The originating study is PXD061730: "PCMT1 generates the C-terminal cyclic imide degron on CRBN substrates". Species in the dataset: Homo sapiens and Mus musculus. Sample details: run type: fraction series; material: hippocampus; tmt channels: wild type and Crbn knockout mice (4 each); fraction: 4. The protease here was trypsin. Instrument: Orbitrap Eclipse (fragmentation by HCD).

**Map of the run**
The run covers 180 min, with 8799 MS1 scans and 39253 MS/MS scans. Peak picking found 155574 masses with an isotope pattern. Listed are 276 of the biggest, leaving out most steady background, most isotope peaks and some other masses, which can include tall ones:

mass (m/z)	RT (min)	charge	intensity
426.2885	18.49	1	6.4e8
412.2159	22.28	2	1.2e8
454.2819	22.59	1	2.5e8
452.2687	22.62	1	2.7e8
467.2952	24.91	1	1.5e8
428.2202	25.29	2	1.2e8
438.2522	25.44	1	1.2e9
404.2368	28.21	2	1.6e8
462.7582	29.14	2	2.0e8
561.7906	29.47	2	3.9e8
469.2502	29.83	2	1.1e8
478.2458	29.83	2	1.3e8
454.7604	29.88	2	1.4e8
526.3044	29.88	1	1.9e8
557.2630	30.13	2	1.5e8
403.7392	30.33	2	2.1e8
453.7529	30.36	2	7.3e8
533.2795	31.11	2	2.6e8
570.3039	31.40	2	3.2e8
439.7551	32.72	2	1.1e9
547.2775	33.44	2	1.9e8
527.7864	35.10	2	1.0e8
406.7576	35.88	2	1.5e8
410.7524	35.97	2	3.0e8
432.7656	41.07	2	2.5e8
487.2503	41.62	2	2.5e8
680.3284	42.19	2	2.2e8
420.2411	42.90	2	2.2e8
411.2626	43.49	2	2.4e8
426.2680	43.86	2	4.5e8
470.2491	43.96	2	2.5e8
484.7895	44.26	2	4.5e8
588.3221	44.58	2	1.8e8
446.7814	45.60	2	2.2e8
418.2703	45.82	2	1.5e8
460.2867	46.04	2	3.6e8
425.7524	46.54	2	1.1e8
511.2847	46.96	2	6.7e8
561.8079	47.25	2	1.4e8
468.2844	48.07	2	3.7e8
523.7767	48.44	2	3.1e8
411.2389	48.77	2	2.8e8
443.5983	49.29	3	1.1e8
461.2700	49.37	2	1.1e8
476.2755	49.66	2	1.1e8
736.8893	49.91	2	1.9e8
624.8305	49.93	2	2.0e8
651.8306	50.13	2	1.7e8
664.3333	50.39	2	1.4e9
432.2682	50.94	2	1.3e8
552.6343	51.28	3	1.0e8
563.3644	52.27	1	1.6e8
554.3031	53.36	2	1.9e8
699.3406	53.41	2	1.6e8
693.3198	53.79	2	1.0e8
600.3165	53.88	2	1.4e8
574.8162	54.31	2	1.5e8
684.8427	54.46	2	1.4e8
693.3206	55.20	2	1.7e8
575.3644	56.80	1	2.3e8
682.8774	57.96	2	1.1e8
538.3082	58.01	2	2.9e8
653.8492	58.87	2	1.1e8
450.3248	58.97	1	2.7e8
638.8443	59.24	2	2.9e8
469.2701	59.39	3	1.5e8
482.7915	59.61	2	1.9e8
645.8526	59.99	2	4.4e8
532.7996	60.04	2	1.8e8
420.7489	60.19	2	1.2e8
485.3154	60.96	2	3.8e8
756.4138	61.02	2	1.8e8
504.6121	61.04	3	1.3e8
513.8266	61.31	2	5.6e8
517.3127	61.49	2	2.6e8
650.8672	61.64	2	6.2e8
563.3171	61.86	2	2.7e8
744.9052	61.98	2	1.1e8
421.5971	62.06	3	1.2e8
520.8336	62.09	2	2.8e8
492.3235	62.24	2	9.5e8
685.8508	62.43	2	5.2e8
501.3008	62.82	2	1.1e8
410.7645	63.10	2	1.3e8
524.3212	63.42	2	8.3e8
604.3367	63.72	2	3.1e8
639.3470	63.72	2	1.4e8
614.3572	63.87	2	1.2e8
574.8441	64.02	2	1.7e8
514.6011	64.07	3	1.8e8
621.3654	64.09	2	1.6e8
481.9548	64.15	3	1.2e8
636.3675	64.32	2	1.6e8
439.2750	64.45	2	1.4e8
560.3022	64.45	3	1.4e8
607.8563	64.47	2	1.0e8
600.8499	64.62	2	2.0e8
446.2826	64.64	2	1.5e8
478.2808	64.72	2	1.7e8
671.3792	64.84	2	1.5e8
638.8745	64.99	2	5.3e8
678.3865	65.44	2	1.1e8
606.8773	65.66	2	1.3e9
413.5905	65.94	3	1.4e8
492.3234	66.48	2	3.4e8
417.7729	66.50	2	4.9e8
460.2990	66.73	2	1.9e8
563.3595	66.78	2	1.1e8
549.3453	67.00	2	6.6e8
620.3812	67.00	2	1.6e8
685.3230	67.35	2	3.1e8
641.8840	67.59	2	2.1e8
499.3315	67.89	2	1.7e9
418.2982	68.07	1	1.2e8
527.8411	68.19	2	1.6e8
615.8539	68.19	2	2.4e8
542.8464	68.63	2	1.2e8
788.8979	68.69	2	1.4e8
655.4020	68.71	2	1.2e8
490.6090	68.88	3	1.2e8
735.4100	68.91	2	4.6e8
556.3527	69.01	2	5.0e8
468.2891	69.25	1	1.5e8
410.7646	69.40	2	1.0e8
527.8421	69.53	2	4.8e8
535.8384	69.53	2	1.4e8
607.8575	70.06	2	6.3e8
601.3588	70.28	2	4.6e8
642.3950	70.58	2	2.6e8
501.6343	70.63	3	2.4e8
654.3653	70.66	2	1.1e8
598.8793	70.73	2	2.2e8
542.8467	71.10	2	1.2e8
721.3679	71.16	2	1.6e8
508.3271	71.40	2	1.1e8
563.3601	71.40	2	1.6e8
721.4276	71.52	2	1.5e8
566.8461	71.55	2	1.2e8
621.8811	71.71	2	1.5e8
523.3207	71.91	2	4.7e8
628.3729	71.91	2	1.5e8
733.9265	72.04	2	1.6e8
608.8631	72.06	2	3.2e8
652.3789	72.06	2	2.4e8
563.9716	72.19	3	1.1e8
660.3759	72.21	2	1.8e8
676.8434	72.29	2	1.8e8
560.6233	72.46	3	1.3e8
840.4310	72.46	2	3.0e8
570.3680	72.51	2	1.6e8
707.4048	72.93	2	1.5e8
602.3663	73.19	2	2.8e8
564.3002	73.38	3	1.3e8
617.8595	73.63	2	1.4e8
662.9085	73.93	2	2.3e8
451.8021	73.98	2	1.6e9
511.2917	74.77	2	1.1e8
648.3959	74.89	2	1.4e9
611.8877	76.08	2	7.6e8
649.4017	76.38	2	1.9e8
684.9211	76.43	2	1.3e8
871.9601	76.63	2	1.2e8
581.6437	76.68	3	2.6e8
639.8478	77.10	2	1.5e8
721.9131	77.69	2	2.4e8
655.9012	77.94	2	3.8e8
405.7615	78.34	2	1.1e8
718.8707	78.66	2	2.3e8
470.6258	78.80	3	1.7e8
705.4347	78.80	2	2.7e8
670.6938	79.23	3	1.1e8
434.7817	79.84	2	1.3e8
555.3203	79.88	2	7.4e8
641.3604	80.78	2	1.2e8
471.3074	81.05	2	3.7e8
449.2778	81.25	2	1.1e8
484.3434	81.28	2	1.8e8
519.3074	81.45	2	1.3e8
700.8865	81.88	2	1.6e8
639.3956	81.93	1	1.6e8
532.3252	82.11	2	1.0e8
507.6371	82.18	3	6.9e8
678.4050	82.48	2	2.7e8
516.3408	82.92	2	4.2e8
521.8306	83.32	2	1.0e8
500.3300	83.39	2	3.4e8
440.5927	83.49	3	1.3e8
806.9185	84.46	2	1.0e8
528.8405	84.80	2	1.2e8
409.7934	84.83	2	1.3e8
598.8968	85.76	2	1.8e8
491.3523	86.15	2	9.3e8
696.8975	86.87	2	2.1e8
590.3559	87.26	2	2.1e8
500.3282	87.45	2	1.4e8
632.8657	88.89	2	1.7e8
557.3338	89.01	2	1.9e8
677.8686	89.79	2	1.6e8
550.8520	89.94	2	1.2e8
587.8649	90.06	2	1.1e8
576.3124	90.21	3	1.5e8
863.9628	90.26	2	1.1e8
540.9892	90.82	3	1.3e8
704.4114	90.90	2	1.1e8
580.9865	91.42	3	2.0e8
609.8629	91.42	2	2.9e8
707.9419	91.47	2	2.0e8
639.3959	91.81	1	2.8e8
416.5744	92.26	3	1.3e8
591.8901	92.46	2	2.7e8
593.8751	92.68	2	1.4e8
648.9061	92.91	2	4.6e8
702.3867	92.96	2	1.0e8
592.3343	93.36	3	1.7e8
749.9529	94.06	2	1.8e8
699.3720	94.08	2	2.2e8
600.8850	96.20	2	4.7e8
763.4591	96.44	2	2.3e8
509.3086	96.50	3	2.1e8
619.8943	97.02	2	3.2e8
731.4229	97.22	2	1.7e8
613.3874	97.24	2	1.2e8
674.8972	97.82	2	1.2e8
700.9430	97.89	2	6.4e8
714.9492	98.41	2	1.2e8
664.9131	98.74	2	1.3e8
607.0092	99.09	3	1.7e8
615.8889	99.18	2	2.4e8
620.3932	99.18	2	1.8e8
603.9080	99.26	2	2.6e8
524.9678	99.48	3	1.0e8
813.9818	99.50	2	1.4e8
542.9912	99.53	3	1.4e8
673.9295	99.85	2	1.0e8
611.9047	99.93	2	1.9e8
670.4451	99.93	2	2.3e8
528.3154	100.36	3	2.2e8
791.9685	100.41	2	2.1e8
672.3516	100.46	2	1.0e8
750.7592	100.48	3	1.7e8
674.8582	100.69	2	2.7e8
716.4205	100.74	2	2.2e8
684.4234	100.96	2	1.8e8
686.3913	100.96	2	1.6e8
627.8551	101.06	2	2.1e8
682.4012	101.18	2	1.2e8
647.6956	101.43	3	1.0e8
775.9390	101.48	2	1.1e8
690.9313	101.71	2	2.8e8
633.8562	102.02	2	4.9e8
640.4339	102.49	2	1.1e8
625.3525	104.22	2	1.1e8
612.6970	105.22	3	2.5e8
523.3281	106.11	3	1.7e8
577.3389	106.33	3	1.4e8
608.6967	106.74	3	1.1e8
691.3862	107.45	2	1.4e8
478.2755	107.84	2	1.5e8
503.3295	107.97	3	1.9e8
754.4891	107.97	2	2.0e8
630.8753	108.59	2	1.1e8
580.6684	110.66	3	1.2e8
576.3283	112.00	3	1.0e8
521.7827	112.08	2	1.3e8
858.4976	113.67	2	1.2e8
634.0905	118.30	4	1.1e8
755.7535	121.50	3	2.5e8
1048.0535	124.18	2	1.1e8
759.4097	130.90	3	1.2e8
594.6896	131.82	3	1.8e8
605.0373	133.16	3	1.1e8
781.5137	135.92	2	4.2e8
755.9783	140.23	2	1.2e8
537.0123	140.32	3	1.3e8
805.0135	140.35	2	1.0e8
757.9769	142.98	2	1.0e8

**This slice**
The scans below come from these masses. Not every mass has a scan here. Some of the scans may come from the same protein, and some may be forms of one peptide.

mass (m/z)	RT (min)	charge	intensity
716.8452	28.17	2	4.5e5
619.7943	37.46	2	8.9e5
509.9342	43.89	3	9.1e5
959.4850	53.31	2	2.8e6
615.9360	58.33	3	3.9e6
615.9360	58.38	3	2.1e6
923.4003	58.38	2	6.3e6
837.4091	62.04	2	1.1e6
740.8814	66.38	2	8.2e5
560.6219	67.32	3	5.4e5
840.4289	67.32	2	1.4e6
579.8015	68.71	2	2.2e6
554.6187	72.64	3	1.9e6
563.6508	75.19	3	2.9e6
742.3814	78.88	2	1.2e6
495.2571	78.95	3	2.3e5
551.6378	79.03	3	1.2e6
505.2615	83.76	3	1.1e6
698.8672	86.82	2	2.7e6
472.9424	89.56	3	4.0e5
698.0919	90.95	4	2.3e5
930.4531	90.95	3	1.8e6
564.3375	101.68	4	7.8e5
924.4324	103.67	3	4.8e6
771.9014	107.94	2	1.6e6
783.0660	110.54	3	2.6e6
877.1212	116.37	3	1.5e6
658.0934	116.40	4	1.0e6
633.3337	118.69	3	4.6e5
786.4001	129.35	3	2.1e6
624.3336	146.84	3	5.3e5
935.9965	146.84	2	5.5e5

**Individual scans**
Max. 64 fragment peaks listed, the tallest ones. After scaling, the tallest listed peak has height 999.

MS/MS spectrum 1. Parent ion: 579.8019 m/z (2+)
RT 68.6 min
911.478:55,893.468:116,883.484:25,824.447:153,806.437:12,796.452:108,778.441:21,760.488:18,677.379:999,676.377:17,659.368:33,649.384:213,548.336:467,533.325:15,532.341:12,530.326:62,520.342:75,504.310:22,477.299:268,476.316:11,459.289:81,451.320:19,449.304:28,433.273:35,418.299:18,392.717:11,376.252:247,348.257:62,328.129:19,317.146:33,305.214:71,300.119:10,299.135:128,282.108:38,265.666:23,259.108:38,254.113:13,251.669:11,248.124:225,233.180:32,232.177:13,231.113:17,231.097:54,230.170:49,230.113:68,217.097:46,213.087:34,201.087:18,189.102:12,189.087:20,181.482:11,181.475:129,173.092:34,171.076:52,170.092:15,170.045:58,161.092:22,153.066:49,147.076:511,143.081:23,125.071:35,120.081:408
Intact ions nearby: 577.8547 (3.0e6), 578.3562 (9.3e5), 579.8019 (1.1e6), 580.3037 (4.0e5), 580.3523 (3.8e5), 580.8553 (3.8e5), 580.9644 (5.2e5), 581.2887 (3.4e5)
Annotated peaks: y1+ 147.076; y2+ 248.124; b1+ 376.252; b2+ 477.299; b3+ 548.336; b4+ 677.379; b5+ 824.447; b6+ 911.478; y2-H2O+ 230.113; y2-NH3+ 231.097; y3-H2O+ 317.146; b2-H2O+ 459.289; b3-H2O+ 530.326; b4-H2O+ 659.368; b5-H2O+ 806.437; b6-H2O+ 893.468; a1+ 348.257; a2+ 449.304; a3+ 520.342; a4+ 649.384; a5+ 796.452; a6+ 883.484; int. ST-CO 161.092; int. ST-H2O 171.076; int. TA 173.092; int. ST 189.087; int. AE 201.087; imm F 120.081; intact tag 305.214
ID: (tmtpro)-ATAEFSTQ (confidence 0.99)

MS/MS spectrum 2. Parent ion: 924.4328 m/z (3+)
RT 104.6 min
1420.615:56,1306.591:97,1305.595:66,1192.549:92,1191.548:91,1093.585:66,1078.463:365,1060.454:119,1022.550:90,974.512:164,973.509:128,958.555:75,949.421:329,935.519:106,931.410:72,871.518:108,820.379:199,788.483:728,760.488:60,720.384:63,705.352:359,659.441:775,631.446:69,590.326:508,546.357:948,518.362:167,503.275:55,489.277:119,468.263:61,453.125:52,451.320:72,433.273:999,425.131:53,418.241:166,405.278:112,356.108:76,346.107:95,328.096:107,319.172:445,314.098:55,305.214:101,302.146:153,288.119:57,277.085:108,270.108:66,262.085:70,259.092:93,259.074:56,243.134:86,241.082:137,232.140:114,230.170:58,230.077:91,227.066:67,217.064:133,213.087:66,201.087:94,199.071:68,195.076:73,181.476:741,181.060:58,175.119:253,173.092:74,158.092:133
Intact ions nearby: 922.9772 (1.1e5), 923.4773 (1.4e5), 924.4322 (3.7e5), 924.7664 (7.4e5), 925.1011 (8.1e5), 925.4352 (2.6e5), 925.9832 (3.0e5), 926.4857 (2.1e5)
Annotated peaks: y1+ 175.119; y2+ 232.140; y3+ 319.172; y4+ 418.241; y5+ 489.277; y6+ 590.326; y7+ 705.352; y8+ 820.379; y9+ 949.421; y10+ 1078.463; y11+ 1191.548; y12+ 1305.595; y13+ 1420.615; b1+ 433.273; b2+ 546.357; b3+ 659.441; b4+ 788.483; b5+ 935.519; b6+ 1022.550; b7+ 1093.585; y1-NH3+ 158.092; y3-NH3+ 302.146; y9-H2O+ 931.410; y10-H2O+ 1060.454; b5-CH4SO+ 871.518; b6-CH4SO+ 958.555; a1+ 405.278; a2+ 518.362; a3+ 631.446; a4+ 760.488; int. TA 173.092; int. AE 201.087; int. DN 230.077; int. EE-H2O 241.082; int. LE 243.134; int. EM(ox)-H2O 259.074; int. EE 259.092; int. SAE-H2O 270.108; int. EM(ox) 277.085; int. SAE 288.119; intact tag 305.214; y11+ isotope 1192.549; y12+ isotope 1306.591
ID: (tmtpro)-QILEM(ox)SAEEDNLEEDDTAVSGR (confidence 0.99)

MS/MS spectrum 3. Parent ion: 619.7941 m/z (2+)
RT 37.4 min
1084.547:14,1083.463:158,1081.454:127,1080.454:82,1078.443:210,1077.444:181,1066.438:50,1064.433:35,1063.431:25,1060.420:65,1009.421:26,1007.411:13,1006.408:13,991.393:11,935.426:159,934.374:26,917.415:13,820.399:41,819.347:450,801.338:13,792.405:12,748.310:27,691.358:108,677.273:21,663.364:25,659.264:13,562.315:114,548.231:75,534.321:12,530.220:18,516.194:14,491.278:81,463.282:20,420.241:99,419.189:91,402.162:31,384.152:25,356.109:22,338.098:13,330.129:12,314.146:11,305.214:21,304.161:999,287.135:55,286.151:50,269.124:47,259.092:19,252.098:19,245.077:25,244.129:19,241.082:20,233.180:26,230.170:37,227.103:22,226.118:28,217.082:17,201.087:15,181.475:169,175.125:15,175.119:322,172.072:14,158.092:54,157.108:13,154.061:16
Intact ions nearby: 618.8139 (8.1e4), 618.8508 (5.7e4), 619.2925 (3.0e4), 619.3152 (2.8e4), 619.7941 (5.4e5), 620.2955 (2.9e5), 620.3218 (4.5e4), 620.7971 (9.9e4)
Annotated peaks: y1+ 175.119; y2+ 304.161; y3+ 419.189; y4+ 548.231; y5+ 677.273; y6+ 748.310; y7+ 819.347; b1+ 420.241; b2+ 491.278; b3+ 562.315; b4+ 691.358; b5+ 820.399; b6+ 935.426; y1-H2O+ 157.108; y1-NH3+ 158.092; y2-H2O+ 286.151; y2-NH3+ 287.135; y3-NH3+ 402.162; y4-H2O+ 530.220; y5-H2O+ 659.264; y7-H2O+ 801.338; b6-H2O+ 917.415; a2+ 463.282; a3+ 534.321; a4+ 663.364; a5+ 792.405; int. AE 201.087; int. ED-CO 217.082; int. EE-H2O 241.082; int. ED 245.077; int. EE 259.092; int. AEE 330.129; intact tag 305.214
ID: (tmtpro)-DAAEEDER (confidence 0.99)

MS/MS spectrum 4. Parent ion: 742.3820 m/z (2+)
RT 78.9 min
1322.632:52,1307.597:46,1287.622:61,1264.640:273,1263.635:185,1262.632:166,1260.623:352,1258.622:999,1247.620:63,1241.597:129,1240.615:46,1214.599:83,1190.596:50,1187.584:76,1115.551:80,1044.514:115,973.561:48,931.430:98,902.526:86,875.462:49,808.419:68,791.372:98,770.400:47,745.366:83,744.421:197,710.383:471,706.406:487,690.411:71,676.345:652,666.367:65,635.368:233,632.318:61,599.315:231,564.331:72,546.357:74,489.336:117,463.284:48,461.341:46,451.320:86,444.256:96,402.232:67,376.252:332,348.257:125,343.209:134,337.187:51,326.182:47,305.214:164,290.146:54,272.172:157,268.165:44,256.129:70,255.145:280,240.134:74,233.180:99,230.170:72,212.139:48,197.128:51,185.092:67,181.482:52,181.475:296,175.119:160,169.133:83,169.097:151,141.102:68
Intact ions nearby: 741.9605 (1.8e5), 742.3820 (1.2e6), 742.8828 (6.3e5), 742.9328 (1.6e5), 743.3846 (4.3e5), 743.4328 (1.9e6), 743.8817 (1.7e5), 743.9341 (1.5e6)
Annotated peaks: y1+ 175.119; y2+ 272.172; y3+ 343.209; y4+ 444.256; y6+ 676.345; y7+ 791.372; b1+ 376.252; b2+ 489.336; b3+ 546.357; b5+ 808.419; y2-NH3+ 255.145; y3-NH3+ 326.182; y9-CH4SO+ 931.430; y10-CH4SO+ 1044.514; b5-CH4SO+ 744.421; b6-CH4SO+ 875.462; a1+ 348.257; a2+ 461.341; parent-CH4SO++ 710.383; intact tag 305.214
ID: (tmtpro)-ALGM(ox)DMTTAPR (confidence 0.99)

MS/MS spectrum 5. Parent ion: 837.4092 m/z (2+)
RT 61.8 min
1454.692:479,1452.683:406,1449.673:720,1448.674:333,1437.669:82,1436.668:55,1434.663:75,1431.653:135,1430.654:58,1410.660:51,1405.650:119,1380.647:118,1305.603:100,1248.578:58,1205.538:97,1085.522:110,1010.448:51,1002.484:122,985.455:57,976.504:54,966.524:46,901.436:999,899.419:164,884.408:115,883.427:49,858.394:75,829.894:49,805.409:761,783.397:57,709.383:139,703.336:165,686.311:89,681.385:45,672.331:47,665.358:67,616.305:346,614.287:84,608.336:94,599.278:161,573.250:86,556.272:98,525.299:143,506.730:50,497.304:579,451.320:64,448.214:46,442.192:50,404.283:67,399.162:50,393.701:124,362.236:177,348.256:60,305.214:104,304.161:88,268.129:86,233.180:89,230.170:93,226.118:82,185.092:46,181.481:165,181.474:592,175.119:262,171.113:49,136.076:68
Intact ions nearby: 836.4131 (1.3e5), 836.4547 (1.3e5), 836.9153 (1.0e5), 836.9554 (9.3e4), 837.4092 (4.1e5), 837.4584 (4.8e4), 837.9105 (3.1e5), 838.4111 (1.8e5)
Annotated peaks: y1+ 175.119; y2+ 304.161; y4+ 448.214; y6+ 616.305; y7+ 703.336; y9+ 901.436; y10+ 1002.484; b1+ 362.236; b2+ 525.299; b3+ 672.331; y6-NH3+ 599.278; y7-NH3+ 686.311; y9-H2O+ 883.427; y9-NH3+ 884.408; y10-NH3+ 985.455; y11-CH4SO+ 1085.522; y12-CH4SO+ 1248.578; b3-CH4SO+ 608.336; b4-CH4SO+ 709.383; a2+ 497.304; parent-CH4SO++ 805.409; int. PAG 226.118; int. PAGSE 442.192; imm Y 136.076; intact tag 305.214
ID: (tmtpro)-GYM(ox)TPTSPAGSER (confidence 0.99)

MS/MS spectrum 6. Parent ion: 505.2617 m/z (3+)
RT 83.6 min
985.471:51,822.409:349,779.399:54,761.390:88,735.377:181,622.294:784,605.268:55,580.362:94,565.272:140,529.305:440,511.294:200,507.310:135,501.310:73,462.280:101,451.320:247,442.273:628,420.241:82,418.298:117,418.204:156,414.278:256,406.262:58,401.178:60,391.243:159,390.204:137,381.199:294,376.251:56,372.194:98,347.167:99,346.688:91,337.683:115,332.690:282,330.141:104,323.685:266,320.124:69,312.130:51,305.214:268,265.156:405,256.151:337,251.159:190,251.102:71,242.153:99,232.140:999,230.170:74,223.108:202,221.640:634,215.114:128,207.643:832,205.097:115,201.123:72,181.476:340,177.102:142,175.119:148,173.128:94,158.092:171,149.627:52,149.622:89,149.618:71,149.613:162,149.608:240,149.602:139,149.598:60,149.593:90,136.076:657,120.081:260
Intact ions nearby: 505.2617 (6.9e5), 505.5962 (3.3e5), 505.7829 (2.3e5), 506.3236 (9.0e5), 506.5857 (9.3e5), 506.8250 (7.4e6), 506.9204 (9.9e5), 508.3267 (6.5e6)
Annotated peaks: y1+ 175.119; y2+ 232.140; y3+ 347.167; y4+ 418.204; y5+ 565.272; y6+ 622.294; y7+ 735.377; y8+ 822.409; y9+ 985.471; b1+ 442.273; b1++ 221.640; b2+ 529.305; b2++ 265.156; b3++ 346.688; b4+ 779.399; b4++ 390.204; y1-NH3+ 158.092; y2-NH3+ 215.114; y3-NH3+ 330.141; y4-NH3+ 401.178; y6-NH3+ 605.268; b2-H2O+ 511.294; b2-H2O++ 256.151; b3-H2O++ 337.683; b4-H2O+ 761.390; b4-H2O++ 381.199; a1+ 414.278; a2+ 501.310; int. SL-CO 173.128; int. GF-CO 177.102; int. SL 201.123; int. GF 205.097; int. SY-CO 223.108; int. SY 251.102; imm F 120.081; imm Y 136.076; intact tag 305.214
ID: (tmtpro)-HSYSLGFADGR (confidence 0.99)

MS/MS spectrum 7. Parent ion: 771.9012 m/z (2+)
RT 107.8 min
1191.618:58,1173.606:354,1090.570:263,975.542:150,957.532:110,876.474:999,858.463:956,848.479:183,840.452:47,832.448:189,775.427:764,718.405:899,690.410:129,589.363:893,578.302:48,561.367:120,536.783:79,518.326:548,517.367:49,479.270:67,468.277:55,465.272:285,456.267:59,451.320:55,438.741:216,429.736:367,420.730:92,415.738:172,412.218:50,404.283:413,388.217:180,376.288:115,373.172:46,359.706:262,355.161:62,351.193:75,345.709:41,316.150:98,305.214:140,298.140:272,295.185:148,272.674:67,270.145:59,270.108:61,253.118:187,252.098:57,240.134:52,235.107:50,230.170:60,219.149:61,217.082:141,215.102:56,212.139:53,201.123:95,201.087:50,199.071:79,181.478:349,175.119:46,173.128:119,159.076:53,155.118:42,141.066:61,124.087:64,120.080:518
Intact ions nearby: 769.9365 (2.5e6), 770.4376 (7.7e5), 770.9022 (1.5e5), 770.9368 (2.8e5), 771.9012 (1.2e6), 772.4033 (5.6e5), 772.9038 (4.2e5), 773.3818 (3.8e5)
Annotated peaks: y2+ 253.118; b1+ 404.283; b2+ 518.326; b3+ 589.363; b4+ 718.405; b5+ 775.427; b6+ 876.474; b7+ 975.542; b8+ 1090.570; b9+ 1191.618; y2-H2O+ 235.107; b6-H2O+ 858.463; b7-H2O+ 957.532; b9-H2O+ 1173.606; a1+ 376.288; a3+ 561.367; a4+ 690.410; a6+ 848.479; int. GT-H2O 141.066; int. GT 159.076; int. TV-CO 173.128; int. DT-H2O 199.071; int. AE 201.087; int. TV 201.123; int. VD 215.102; int. DT 217.082; int. TVD-H2O 298.140; int. TVD 316.150; int. GTVD 373.172; imm F 120.080; intact tag 305.214
ID: (tmtpro)-VNAEGTVDTVFS (confidence 0.99)

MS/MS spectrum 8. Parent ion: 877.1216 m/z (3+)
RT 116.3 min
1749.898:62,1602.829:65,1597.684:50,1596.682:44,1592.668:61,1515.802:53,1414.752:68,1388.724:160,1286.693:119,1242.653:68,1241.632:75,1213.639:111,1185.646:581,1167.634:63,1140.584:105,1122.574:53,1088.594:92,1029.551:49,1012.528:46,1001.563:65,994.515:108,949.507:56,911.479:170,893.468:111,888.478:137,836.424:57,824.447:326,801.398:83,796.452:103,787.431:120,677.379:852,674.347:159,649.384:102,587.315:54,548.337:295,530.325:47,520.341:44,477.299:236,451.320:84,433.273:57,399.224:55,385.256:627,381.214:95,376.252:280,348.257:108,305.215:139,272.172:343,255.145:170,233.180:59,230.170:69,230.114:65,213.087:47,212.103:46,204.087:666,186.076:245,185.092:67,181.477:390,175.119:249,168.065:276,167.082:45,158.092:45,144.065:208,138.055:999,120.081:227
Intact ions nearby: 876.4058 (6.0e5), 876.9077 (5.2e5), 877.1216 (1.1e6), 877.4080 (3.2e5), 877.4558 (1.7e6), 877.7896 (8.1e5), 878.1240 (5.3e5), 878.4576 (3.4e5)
Annotated peaks: y1+ 175.119; y2+ 272.172; y3+ 385.256; y5+ 587.315; y6+ 674.347; y7+ 787.431; y8+ 888.478; y9+ 1001.563; y10+ 1088.594; y11+ 1185.646; y12+ 1286.693; y13+ 1414.752; y14+ 1515.802; y15+ 1602.829; y16+ 1749.898; b1+ 376.252; b2+ 477.299; b3+ 548.337; b4+ 677.379; b5+ 824.447; b6+ 911.479; b7+ 1012.528; b8+ 1140.584; b9+ 1241.632; y1-NH3+ 158.092; y2-NH3+ 255.145; y11-H2O+ 1167.634; b3-H2O+ 530.325; b6-H2O+ 893.468; b7-H2O+ 994.515; b8-H2O+ 1122.574; a1+ 348.257; a3+ 520.341; a4+ 649.384; a5+ 796.452; ox HexNAc fragment 138.055; ox HexNAc fragment 144.065; ox HexNAc-2H2O 168.065; ox HexNAc-H2O 186.076; ox HexNAc 204.087; Y0++ 1213.639; int. PS-H2O 167.082; int. PS 185.092; int. TQ-H2O 212.103; int. TQ 230.114; int. TPSL 399.224; imm F 120.081; intact tag 305.215
ID: (tmtpro)-ATAEFSTQTPSLTLSSDIPR with O-linked sugar of composition HexNAc1 (+203.079 Da); the site is not settled (confidence 0.90)

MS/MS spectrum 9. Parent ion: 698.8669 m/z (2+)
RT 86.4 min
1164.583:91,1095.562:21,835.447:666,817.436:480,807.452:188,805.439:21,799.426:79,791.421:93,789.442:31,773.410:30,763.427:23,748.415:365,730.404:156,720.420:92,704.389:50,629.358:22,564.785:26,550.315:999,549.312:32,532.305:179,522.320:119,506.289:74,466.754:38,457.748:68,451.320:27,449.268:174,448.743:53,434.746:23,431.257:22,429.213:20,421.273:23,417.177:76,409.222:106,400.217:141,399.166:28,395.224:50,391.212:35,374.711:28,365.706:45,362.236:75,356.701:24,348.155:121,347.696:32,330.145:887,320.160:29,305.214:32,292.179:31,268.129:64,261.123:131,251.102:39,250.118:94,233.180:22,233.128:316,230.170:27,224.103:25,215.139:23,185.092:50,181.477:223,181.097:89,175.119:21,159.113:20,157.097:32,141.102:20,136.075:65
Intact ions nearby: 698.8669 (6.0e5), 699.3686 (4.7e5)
Annotated peaks: y2+ 215.139; b1+ 362.236; b2+ 449.268; b3+ 550.315; b5+ 748.415; b6+ 835.447; b8+ 1095.562; b2-H2O+ 431.257; b3-H2O+ 532.305; b4-H2O+ 629.358; b5-H2O+ 730.404; b6-H2O+ 817.436; b9-H2O+ 1164.583; a2+ 421.273; a3+ 522.320; a5+ 720.420; a6+ 807.452; int. SP-CO 157.097; int. SP 185.092; int. PY-CO 233.128; int. YS 251.102; int. PY 261.123; int. SPY-H2O 330.145; int. SPY 348.155; imm Y 136.075; intact tag 305.214
ID: (tmtpro)-GSTPTSPYSVP (confidence 0.99)

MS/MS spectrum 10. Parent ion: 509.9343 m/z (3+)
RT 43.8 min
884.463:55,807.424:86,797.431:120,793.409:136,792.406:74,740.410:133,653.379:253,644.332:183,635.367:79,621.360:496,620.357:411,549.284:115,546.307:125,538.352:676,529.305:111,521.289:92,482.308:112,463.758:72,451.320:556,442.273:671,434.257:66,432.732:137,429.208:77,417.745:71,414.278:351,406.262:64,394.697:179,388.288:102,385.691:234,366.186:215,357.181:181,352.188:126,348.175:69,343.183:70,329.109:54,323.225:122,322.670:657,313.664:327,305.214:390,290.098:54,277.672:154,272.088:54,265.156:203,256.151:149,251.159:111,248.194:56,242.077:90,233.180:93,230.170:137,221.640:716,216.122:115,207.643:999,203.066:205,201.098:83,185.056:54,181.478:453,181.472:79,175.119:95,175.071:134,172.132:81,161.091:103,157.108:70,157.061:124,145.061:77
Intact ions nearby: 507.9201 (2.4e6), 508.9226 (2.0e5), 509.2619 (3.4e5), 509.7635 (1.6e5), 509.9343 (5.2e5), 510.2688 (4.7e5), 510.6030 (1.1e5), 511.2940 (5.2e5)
Annotated peaks: y1+ 451.320; y2+ 538.352; y3+ 653.379; y4+ 740.410; y5+ 797.431; y6+ 884.463; b1+ 442.273; b1++ 221.640; b2+ 529.305; b2++ 265.156; b3+ 644.332; b3++ 322.670; b4++ 366.186; b5++ 394.697; y3-H2O+ 635.367; b2-H2O++ 256.151; b3-H2O++ 313.664; b4-H2O++ 357.181; b5-H2O++ 385.691; b6-H2O++ 429.208; a1+ 414.278; int. SG 145.061; int. SD-CO 175.071; int. SD-H2O 185.056; int. SD 203.066; int. SDS-H2O 272.088; int. SDS 290.098; intact tag 305.214
ID: (tmtpro)-HSDSGSDSK(tmtpro) (confidence 0.99)

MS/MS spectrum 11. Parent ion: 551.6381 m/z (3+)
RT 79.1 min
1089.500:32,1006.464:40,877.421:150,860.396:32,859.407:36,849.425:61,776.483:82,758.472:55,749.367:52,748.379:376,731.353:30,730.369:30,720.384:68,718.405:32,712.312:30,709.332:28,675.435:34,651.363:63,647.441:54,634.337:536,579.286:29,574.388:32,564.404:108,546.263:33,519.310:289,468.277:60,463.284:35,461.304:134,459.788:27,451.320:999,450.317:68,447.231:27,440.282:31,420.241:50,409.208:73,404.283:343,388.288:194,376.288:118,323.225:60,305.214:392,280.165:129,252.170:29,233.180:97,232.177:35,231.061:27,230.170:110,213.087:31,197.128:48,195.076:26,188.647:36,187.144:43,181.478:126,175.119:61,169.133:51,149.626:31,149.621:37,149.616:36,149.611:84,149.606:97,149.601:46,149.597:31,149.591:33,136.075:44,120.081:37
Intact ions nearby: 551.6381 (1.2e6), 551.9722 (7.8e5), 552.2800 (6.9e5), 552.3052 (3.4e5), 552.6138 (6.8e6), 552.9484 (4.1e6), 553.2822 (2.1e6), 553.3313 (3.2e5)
Annotated peaks: y1+ 451.320; y2+ 564.404; y3+ 647.441; y4+ 776.483; b1+ 404.283; b2+ 519.310; b3+ 634.337; b4+ 748.379; b5+ 877.421; b6+ 1006.464; b7+ 1089.500; y4-H2O+ 758.472; b4-H2O+ 730.369; b4-NH3+ 731.353; b5-H2O+ 859.407; b5-NH3+ 860.396; a1+ 376.288; a4+ 720.384; a5+ 849.425; int. T(-h2o)I-CO 169.133; int. ET(-h2o)-H2O 195.076; int. T(-h2o)I 197.128; int. ET(-h2o) 213.087; int. DD 231.061; intact tag 305.214
ID: (tmtpro)-VDDNEET(-h2o)IK(tmtpro) (confidence 0.90)

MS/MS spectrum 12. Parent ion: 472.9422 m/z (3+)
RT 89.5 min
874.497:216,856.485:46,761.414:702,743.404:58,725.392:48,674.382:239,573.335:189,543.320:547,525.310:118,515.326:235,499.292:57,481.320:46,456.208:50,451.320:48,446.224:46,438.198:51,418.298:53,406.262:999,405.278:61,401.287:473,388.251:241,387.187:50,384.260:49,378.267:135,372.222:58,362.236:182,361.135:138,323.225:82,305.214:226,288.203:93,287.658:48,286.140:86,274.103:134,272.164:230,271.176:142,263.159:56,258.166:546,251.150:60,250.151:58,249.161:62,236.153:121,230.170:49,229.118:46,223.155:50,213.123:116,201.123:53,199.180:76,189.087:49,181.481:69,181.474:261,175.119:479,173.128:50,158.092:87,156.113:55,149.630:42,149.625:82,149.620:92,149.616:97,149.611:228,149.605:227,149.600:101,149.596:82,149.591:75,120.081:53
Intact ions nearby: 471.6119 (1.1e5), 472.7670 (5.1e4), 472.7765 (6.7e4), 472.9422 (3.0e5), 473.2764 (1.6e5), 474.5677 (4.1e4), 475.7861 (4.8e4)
Annotated peaks: y1+ 175.119; y2+ 288.203; y3+ 401.287; y5+ 573.335; y6+ 674.382; y7+ 761.414; y8+ 874.497; b1+ 406.262; b2+ 543.320; b2++ 272.164; b4++ 372.222; y1-NH3+ 158.092; y2-NH3+ 271.176; y3-NH3+ 384.260; y4-NH3+ 499.292; y4-NH3++ 250.151; y7-H2O+ 743.404; y8-H2O+ 856.485; b2-H2O+ 525.310; b2-H2O++ 263.159; a1+ 378.267; a2+ 515.326; int. LS-CO 173.128; int. ST 189.087; int. LS 201.123; int. HL-CO 223.155; int. DL 229.118; int. HL 251.150; int. TGD 274.103; int. GDL 286.140; int. STGD 361.135; int. TGDL 387.187; intact tag 305.214
ID: (tmtpro)-THLSTGDLLR (confidence 0.99)

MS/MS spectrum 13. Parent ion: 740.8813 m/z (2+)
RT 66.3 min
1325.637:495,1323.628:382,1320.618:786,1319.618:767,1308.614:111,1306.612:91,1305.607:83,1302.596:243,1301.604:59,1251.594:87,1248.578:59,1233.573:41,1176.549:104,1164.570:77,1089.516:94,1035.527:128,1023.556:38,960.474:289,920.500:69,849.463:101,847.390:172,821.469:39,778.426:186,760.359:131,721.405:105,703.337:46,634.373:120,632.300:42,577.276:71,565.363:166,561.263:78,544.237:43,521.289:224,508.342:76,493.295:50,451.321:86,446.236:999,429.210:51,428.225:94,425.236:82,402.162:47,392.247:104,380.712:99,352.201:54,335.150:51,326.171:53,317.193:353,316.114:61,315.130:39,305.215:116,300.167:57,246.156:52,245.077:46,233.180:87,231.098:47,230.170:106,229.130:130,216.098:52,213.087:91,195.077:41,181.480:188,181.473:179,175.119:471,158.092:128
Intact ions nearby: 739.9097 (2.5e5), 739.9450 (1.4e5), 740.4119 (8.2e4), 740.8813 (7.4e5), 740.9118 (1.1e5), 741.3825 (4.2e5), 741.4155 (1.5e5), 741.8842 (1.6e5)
Annotated peaks: y1+ 175.119; y2+ 246.156; y3+ 317.193; y4+ 446.236; y5+ 561.263; y6+ 632.300; y7+ 703.337; y8+ 760.359; y9+ 847.390; y10+ 960.474; y11+ 1089.516; b1+ 392.247; b2+ 521.289; b3+ 634.373; b4+ 721.405; b5+ 778.426; b6+ 849.463; b7+ 920.500; b8+ 1035.527; b9+ 1164.570; y1-NH3+ 158.092; y2-NH3+ 229.130; y3-NH3+ 300.167; y4-H2O+ 428.225; y4-NH3+ 429.210; y5-NH3+ 544.237; a2+ 493.295; a6+ 821.469; int. SGA 216.098; int. DE 245.077; int. GAAD 315.130; int. ADE 316.114; intact tag 305.215
ID: (tmtpro)-SELSGAADEAAR (confidence 0.99)

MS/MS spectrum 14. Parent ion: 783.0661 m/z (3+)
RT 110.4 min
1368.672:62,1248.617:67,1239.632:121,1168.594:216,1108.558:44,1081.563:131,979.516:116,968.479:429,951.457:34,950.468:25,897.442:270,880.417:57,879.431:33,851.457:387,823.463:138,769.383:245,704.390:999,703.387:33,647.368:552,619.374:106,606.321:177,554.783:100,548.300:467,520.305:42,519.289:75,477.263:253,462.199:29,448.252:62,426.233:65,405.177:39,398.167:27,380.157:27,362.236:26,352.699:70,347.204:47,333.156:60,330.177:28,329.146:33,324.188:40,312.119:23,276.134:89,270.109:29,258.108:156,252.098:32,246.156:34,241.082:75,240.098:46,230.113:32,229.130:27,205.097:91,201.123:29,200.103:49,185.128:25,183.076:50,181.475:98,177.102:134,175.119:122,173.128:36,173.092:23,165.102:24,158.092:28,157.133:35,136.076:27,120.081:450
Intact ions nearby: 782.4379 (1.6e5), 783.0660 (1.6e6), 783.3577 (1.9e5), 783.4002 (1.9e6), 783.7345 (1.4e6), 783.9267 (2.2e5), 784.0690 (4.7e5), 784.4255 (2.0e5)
Annotated peaks: y1+ 175.119; y2+ 246.156; y3+ 347.204; y4+ 448.252; y5+ 519.289; y6+ 606.321; y7+ 769.383; y8+ 897.442; y9+ 968.479; y10+ 1081.563; y11+ 1168.594; y12+ 1239.632; y13+ 1368.672; b1+ 362.236; b2+ 477.263; b3+ 548.300; b4+ 647.368; b5+ 704.390; b6+ 851.457; b7+ 979.516; b8+ 1108.558; y1-NH3+ 158.092; y2-NH3+ 229.130; y3-NH3+ 330.177; y3-H2O++ 165.102; y8-H2O+ 879.431; y8-NH3+ 880.417; y9-H2O+ 950.468; y9-NH3+ 951.457; b10-H2O+ 1248.617; a3+ 520.305; a4+ 619.374; a6+ 823.463; int. LA-CO 157.133; int. AT 173.092; int. SL-CO 173.128; int. GF-CO 177.102; int. LA 185.128; int. AQ 200.103; int. SL 201.123; int. GF 205.097; int. QE-CO 230.113; int. QE-H2O 240.098; int. QE 258.108; int. FQ 276.134; int. QEA 329.146; int. GFQ 333.156; int. FQE 405.177; int. GFQE 462.199; imm F 120.081; imm Y 136.076
ID: (tmtpro)-GDAVGFQEASLAQYSATTAR (confidence 0.99)

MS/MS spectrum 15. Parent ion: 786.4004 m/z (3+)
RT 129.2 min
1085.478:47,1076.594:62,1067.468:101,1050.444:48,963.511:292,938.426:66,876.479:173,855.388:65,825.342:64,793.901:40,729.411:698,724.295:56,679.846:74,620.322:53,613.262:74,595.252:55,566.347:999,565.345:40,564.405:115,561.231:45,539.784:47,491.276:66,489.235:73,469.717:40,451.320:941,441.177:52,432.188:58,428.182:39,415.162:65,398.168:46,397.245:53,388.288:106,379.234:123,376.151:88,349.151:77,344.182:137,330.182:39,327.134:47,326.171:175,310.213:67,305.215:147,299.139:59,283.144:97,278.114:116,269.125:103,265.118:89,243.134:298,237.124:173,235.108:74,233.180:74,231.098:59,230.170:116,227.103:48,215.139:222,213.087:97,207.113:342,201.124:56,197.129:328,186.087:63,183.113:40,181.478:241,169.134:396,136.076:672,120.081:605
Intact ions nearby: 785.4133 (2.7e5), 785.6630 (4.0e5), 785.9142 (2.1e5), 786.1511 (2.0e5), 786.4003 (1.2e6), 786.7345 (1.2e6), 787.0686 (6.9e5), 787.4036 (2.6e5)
Annotated peaks: y1+ 451.320; y2+ 566.347; y3+ 729.411; y4+ 876.479; y5+ 963.511; y6+ 1076.594; b2+ 243.134; b3+ 344.182; b7+ 855.388; b9+ 1085.478; b3-H2O+ 326.171; b4-H2O+ 489.235; b8-H2O+ 938.426; b9-H2O+ 1067.468; a2+ 215.139; int. PV-CO 169.134; int. IS-H2O 183.113; int. NA 186.087; int. PV 197.129; int. IS 201.124; int. SF-CO 207.113; int. ET-H2O 213.087; int. EP 227.103; int. ET 231.098; int. SF 235.108; int. TY-CO 237.124; int. TY 265.118; int. YN 278.114; int. YY-CO 299.139; int. PVI 310.213; int. YY 327.134; int. YNA 349.151; int. PVIS 397.245; int. TYY 428.182; int. YYN 441.177; imm F 120.081; imm Y 136.076; intact tag 305.215
ID: LETYYNATEPVISFYDK(tmtpro) (confidence 0.99)

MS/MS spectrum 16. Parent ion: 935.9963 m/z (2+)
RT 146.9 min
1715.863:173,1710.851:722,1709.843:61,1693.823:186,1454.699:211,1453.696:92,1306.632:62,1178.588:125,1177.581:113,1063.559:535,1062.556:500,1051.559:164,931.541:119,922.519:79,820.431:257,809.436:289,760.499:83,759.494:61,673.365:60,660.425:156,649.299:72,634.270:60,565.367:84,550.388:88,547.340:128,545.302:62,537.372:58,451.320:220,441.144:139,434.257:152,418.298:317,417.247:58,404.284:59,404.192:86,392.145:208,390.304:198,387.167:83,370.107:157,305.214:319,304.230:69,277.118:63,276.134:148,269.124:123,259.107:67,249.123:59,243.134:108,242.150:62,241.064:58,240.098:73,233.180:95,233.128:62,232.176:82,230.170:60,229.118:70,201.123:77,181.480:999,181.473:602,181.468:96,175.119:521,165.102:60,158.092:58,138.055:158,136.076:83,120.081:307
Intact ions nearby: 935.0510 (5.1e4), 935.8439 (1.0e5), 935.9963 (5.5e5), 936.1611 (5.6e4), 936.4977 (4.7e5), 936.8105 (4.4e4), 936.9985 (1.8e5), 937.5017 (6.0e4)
Annotated peaks: y1+ 175.119; y3+ 417.247; y4+ 545.302; y5+ 673.365; y6+ 820.431; y8+ 1062.556; y9+ 1177.581; y10+ 1306.632; y11+ 1453.696; b1+ 418.298; b2+ 565.367; b4+ 809.436; b5+ 922.519; b6+ 1051.559; y1-NH3+ 158.092; a1+ 390.304; a2+ 537.372; int. FED 392.145; int. FQQ 404.192; imm F 120.081; intact tag 305.214; y8+ isotope 1063.559; y9+ isotope 1178.588
ID: (tmtpro)-LFEDLEFQQLER (confidence 0.99)

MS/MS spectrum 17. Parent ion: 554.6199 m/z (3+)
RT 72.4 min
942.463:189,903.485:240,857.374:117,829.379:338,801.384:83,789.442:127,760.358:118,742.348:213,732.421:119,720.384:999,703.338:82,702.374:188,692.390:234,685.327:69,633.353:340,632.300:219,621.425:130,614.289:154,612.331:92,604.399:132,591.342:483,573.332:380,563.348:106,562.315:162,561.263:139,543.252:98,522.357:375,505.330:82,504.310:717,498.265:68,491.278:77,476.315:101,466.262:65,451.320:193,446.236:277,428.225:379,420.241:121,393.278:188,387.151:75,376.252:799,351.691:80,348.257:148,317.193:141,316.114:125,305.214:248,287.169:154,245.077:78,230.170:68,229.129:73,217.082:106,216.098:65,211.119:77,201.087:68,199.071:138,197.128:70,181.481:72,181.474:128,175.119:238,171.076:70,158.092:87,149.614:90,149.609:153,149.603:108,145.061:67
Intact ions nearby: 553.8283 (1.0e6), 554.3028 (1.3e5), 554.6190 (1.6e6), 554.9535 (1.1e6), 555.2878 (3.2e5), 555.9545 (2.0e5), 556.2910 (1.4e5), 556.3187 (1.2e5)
Relative to scan 13, this peptide measures about 181.09 Da heavier. Shared peaks include scan 13's y1+, y3+, y4+, y5+, y6+, y7+ and y8+.
Annotated peaks: y1+ 175.119; y3+ 317.193; y4+ 446.236; y5+ 561.263; y6+ 632.300; y7+ 703.338; y8+ 760.358; y9+ 829.379; y10+ 942.463; b1+ 376.252; b2+ 504.310; b3+ 591.342; b4+ 720.384; y1-NH3+ 158.092; y2-NH3+ 229.129; y4-H2O+ 428.225; y5-H2O+ 543.252; y6-H2O+ 614.289; y7-H2O+ 685.327; y8-H2O+ 742.348; b3-H2O+ 573.332; b4-H2O+ 702.374; a1+ 348.257; a2+ 476.315; a3+ 563.348; a4+ 692.390; int. SE-H2O 199.071; int. EA 201.087; int. QS 216.098; int. SE 217.082; int. DE 245.077; int. ADE 316.114; int. AADE 387.151; intact tag 305.214
ID: (tmtpro)-AQSELS(-h2o)GAADEAAR (confidence 0.80) or another sequence or form (confidence 0.20)

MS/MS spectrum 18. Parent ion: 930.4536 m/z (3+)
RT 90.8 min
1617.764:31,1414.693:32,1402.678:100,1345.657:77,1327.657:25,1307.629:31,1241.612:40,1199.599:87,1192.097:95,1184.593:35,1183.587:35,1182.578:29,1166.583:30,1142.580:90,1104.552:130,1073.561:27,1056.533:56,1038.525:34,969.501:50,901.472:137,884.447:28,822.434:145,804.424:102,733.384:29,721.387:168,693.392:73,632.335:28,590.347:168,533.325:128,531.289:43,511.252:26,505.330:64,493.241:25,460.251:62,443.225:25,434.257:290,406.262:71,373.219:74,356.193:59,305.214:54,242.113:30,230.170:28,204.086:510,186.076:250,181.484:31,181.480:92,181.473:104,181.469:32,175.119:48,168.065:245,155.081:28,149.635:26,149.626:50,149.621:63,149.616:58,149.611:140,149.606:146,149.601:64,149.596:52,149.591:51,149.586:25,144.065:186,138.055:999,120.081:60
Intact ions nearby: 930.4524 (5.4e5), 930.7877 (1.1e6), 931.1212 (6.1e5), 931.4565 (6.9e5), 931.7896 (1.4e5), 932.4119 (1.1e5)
Annotated peaks: y1+ 175.119; y3+ 373.219; y4+ 460.251; y5+ 531.289; y6+ 632.335; y7+ 733.384; y8+ 804.424; y9+ 901.472; y12+ 1142.580; y13+ 1199.599; y14+ 1327.657; y15+ 1414.693; b1+ 434.257; b2+ 533.325; b3+ 590.347; b4+ 721.387; b5+ 822.434; b6+ 969.501; b7+ 1056.533; b8+ 1184.593; b9+ 1241.612; y3-NH3+ 356.193; y4-NH3+ 443.225; y9-NH3+ 884.447; y13-NH3+ 1182.578; b7-H2O+ 1038.525; b8-H2O+ 1166.583; a1+ 406.262; a2+ 505.330; a4+ 693.392; ox HexNAc fragment 138.055; ox HexNAc fragment 144.065; ox HexNAc-2H2O 168.065; ox HexNAc-H2O 186.076; ox HexNAc 204.086; Y0++ 1192.097; int. GP 155.081; int. PGS 242.113; int. PGSPAT 511.252; imm F 120.081; intact tag 305.214; y13-NH3+ isotope 1183.587
ID: (tmtpro)-EVGMTFSQGPGSPATTASPTR with O-linked sugar of composition HexNAc2 (+406.159 Da) (unlocalised) (confidence 0.90)

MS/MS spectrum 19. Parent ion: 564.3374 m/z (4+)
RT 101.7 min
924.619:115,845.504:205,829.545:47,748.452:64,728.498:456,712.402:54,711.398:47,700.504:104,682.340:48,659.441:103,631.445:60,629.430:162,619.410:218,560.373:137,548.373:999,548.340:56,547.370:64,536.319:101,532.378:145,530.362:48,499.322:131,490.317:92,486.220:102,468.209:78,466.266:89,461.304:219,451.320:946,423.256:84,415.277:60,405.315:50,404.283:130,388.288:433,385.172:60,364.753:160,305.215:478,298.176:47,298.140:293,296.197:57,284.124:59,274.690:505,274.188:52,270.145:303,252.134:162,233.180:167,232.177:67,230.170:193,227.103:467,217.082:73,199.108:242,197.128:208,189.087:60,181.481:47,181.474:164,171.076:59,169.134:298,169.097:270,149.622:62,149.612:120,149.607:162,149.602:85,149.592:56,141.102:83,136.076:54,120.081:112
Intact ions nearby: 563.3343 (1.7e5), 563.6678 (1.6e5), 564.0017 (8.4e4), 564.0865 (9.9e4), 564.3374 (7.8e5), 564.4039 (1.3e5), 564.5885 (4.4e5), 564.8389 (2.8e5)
Annotated peaks: y1+ 451.320; y2+ 548.373; y2++ 274.690; y3+ 619.410; y4+ 748.452; y5+ 845.504; y5++ 423.256; b2+ 217.082; b4+ 385.172; b5+ 486.220; b7+ 682.340; y2-H2O+ 530.362; b5-H2O+ 468.209; a2+ 189.087; int. PAT-H2O 252.134; int. PAT 270.145; int. DPA 284.124; int. PVV 296.197; int. PEA 298.140; int. TPV 298.176; int. PATPV 466.266; int. VK(tmtpro)P 629.430; int. VVK(tmtpro) 631.445; int. PVVK(tmtpro) 728.498; int. PVVK(tmtpro)PV 924.619; intact tag 305.215
ID: TDPATPVVK(tmtpro)PVPEAPK(tmtpro) (confidence 0.99)

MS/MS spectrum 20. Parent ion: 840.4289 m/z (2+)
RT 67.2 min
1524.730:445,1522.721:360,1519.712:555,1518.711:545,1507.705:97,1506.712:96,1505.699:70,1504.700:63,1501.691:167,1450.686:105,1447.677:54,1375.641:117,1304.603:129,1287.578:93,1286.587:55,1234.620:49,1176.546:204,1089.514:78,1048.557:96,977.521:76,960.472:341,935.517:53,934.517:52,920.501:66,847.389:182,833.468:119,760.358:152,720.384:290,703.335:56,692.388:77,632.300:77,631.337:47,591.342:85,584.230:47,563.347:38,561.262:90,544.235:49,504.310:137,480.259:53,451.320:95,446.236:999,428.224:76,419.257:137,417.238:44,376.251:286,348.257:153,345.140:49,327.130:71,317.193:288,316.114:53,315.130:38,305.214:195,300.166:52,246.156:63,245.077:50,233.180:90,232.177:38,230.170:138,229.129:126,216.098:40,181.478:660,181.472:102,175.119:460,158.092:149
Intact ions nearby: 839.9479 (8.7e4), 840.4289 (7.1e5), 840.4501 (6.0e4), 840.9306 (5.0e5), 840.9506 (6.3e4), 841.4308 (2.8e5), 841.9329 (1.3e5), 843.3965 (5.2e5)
Against scan 13, the neutral mass is about 199.10 Da heavier. The peaks in common include that scan's y4+, y5+, y6+, y7+, y8+, y9+, y10+ and y11+. Shifted by that mass: that scan's b1+ to 591.342 (b3+ here), b2+ to 720.384 (b4+ here), b3+ to 833.468 (b5+ here), b4+ to 920.501 (b6+ here), b5+ to 977.521 (b7+ here).
Annotated peaks: y1+ 175.119; y2+ 246.156; y3+ 317.193; y4+ 446.236; y5+ 561.262; y6+ 632.300; y7+ 703.335; y8+ 760.358; y9+ 847.389; y10+ 960.472; y11+ 1089.514; y12+ 1176.546; y13+ 1304.603; b1+ 376.251; b2+ 504.310; b3+ 591.342; b4+ 720.384; b5+ 833.468; b6+ 920.501; b7+ 977.521; b8+ 1048.557; b10+ 1234.620; y1-NH3+ 158.092; y2-NH3+ 229.129; y3-NH3+ 300.166; y4-H2O+ 428.224; y5-NH3+ 544.235; y13-H2O+ 1286.587; y13-NH3+ 1287.578; a1+ 348.257; a3+ 563.347; a4+ 692.388; int. QS 216.098; int. DE 245.077; int. GAAD 315.130; int. ADE 316.114; int. QSE-H2O 327.130; int. QSE 345.140; intact tag 305.214
ID: (tmtpro)-AQSELSGAADEAAR (confidence 0.99)

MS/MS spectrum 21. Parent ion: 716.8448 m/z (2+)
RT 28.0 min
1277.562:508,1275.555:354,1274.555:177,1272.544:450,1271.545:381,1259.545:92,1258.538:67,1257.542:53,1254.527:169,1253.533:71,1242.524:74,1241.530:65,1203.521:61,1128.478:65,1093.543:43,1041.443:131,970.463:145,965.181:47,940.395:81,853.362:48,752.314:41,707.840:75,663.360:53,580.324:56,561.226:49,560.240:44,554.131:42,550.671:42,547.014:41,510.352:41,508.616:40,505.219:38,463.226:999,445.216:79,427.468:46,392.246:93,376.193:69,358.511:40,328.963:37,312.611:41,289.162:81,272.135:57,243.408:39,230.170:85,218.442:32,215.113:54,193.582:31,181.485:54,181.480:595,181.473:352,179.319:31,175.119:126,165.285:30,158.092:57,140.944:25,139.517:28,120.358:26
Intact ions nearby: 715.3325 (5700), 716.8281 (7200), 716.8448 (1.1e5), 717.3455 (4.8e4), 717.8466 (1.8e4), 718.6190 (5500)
Annotated peaks: y1+ 175.119; y3+ 289.162; y4+ 376.193; y5+ 463.226; y8+ 752.314; y9+ 853.362; y10+ 940.395; y11+ 1041.443; b1+ 392.246; b3+ 580.324; b7+ 970.463; y1-NH3+ 158.092; y2-NH3+ 215.113; y3-NH3+ 272.135; y5-H2O+ 445.216; y6-H2O+ 560.240; y6-NH3+ 561.226; b4-H2O+ 663.360; parent-H2O++ 707.840
ID: (tmtpro)-STSTSSDSSGGR (confidence 0.99)

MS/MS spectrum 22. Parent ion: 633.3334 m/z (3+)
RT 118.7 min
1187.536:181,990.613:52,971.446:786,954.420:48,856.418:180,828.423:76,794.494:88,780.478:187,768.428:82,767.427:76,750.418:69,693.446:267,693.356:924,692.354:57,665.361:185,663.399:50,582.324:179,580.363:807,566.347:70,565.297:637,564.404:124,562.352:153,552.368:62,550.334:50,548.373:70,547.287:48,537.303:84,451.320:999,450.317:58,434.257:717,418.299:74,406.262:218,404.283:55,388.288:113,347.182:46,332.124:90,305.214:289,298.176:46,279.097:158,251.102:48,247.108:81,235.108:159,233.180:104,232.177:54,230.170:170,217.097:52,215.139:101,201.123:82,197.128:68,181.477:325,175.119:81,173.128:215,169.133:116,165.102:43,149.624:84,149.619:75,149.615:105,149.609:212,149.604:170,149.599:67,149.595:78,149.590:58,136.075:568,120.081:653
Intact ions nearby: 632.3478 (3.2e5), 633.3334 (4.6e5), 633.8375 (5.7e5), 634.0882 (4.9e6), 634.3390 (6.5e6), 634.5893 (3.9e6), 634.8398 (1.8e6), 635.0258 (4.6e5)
Annotated peaks: y1+ 451.320; y2+ 580.363; y3+ 693.446; y4+ 780.478; b1+ 434.257; b2+ 565.297; b3+ 693.356; b4+ 856.418; b5+ 971.446; y2-H2O+ 562.352; b2-H2O+ 547.287; b5-NH3+ 954.420; b7-H2O+ 1187.536; a1+ 406.262; a2+ 537.303; a3+ 665.361; a4+ 828.423; int. SL-CO 173.128; int. SL 201.123; int. FS-H2O 217.097; int. FS 235.108; int. YD-CO 251.102; int. YD 279.097; imm F 120.081; imm Y 136.075; intact tag 305.214
ID: (tmtpro)-EMQYDFSLEK(tmtpro) (confidence 0.99)

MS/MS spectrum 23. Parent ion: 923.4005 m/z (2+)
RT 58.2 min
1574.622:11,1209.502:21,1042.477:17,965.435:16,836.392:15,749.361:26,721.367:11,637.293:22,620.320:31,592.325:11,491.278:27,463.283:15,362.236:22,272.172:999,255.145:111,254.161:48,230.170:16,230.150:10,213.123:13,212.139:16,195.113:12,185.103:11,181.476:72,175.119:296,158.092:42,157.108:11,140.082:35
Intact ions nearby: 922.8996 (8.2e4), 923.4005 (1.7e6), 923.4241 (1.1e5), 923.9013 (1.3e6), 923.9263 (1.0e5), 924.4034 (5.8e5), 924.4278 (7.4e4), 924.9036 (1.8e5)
Annotated peaks: y1+ 175.119; y2+ 272.172; y5+ 637.293; b1+ 362.236; b2+ 491.278; b3+ 620.320; b4+ 749.361; b5+ 836.392; b6+ 965.435; b8+ 1209.502; b11+ 1574.622; y1-H2O+ 157.108; y1-NH3+ 158.092; y2-H2O+ 254.161; y2-NH3+ 255.145; a2+ 463.283; a3+ 592.325; a4+ 721.367
ID: (tmtpro)-GEEESEEDSYDPR (confidence 0.99)

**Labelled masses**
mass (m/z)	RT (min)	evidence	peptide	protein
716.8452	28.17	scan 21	(tmtpro)-STSTSSDSSGGR	Bsn
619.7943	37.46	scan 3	(tmtpro)-DAAEEDER	Bsn
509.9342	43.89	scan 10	(tmtpro)-HSDSGSDSK(tmtpro)	Bsn
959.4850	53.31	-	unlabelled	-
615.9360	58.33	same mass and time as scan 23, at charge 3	(tmtpro)-GEEESEEDSYDPR	Bsn
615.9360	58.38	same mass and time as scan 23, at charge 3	(tmtpro)-GEEESEEDSYDPR	Bsn
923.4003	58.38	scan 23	(tmtpro)-GEEESEEDSYDPR	Bsn
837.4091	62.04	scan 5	(tmtpro)-GYM(ox)TPTSPAGSER	Bsn
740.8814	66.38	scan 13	(tmtpro)-SELSGAADEAAR	Atp5f1d
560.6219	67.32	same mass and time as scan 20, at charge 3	(tmtpro)-AQSELSGAADEAAR	Atp5f1d
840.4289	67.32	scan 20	(tmtpro)-AQSELSGAADEAAR	Atp5f1d
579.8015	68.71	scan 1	(tmtpro)-ATAEFSTQ	Bsn
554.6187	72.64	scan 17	(tmtpro)-AQSELS(-h2o)GAADEAAR (uncertain)	Atp5f1d, if the peptide is right
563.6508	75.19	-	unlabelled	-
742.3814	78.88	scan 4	(tmtpro)-ALGM(ox)DMTTAPR	Bsn
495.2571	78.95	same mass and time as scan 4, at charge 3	(tmtpro)-ALGM(ox)DMTTAPR	Bsn
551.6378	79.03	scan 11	(tmtpro)-VDDNEET(-h2o)IK(tmtpro)	Ak1
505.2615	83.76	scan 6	(tmtpro)-HSYSLGFADGR	Bsn
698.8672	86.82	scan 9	(tmtpro)-GSTPTSPYSVP	Bsn
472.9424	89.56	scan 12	(tmtpro)-THLSTGDLLR	Ak1
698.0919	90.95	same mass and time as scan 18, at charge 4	(tmtpro)-EVGMTFSQGPGSPATTASPTR + O-linked sugar of composition HexNAc2 (+406.159 Da) (site open)	Bsn
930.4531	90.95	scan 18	(tmtpro)-EVGMTFSQGPGSPATTASPTR with O-linked sugar of composition HexNAc2 (+406.159 Da) (unlocalised)	Bsn
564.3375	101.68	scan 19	TDPATPVVK(tmtpro)PVPEAPK(tmtpro)	Bsn
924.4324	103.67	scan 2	(tmtpro)-QILEM(ox)SAEEDNLEEDDTAVSGR	Bsn
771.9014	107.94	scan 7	(tmtpro)-VNAEGTVDTVFS	Ak1
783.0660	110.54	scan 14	(tmtpro)-GDAVGFQEASLAQYSATTAR	Bsn
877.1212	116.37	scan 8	(tmtpro)-ATAEFSTQTPSLTLSSDIPR and O-linked sugar of composition HexNAc1 (+203.079 Da), position not fixed by the fragments	Bsn
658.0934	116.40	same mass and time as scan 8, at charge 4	(tmtpro)-ATAEFSTQTPSLTLSSDIPR + O-linked sugar of composition HexNAc1 (+203.079 Da) (site open)	Bsn
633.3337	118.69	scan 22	(tmtpro)-EMQYDFSLEK(tmtpro)	Ubap1
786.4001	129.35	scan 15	LETYYNATEPVISFYDK(tmtpro)	Ak1
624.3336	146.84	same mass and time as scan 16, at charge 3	(tmtpro)-LFEDLEFQQLER	Phldb1
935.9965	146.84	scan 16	(tmtpro)-LFEDLEFQQLER	Phldb1

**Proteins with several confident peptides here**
- Scans 1, 2, 3, 4, 5, 6, 8, 9, 10, 14, 18, 19, 21 and 23: 14 peptides of Protein bassoon (Bsn, O88737). These scans cover residues 146-156, 222-232, 655-670, 860-881, 1335-1346, 1380-1413, 1505-1524, 2026-2036, 2082-2101, 2644-2652, 3297-3309 and 3438-3445 of its 3942 residues.
- Scans 7, 11, 12 and 15: 4 peptides of Adenylate kinase isoenzyme 1 (Ak1, Q9R0Y5). These scans cover residues 35-44, 139-147, 150-166 and 173-184 of its 194 residues.
- Scans 13 and 20: 2 peptides of ATP synthase F(1) complex subunit delta, mitochondrial (Atp5f1d, Q9D3D9). These scans cover residues 137-150 of its 168 residues. Scan 17 may belong here too.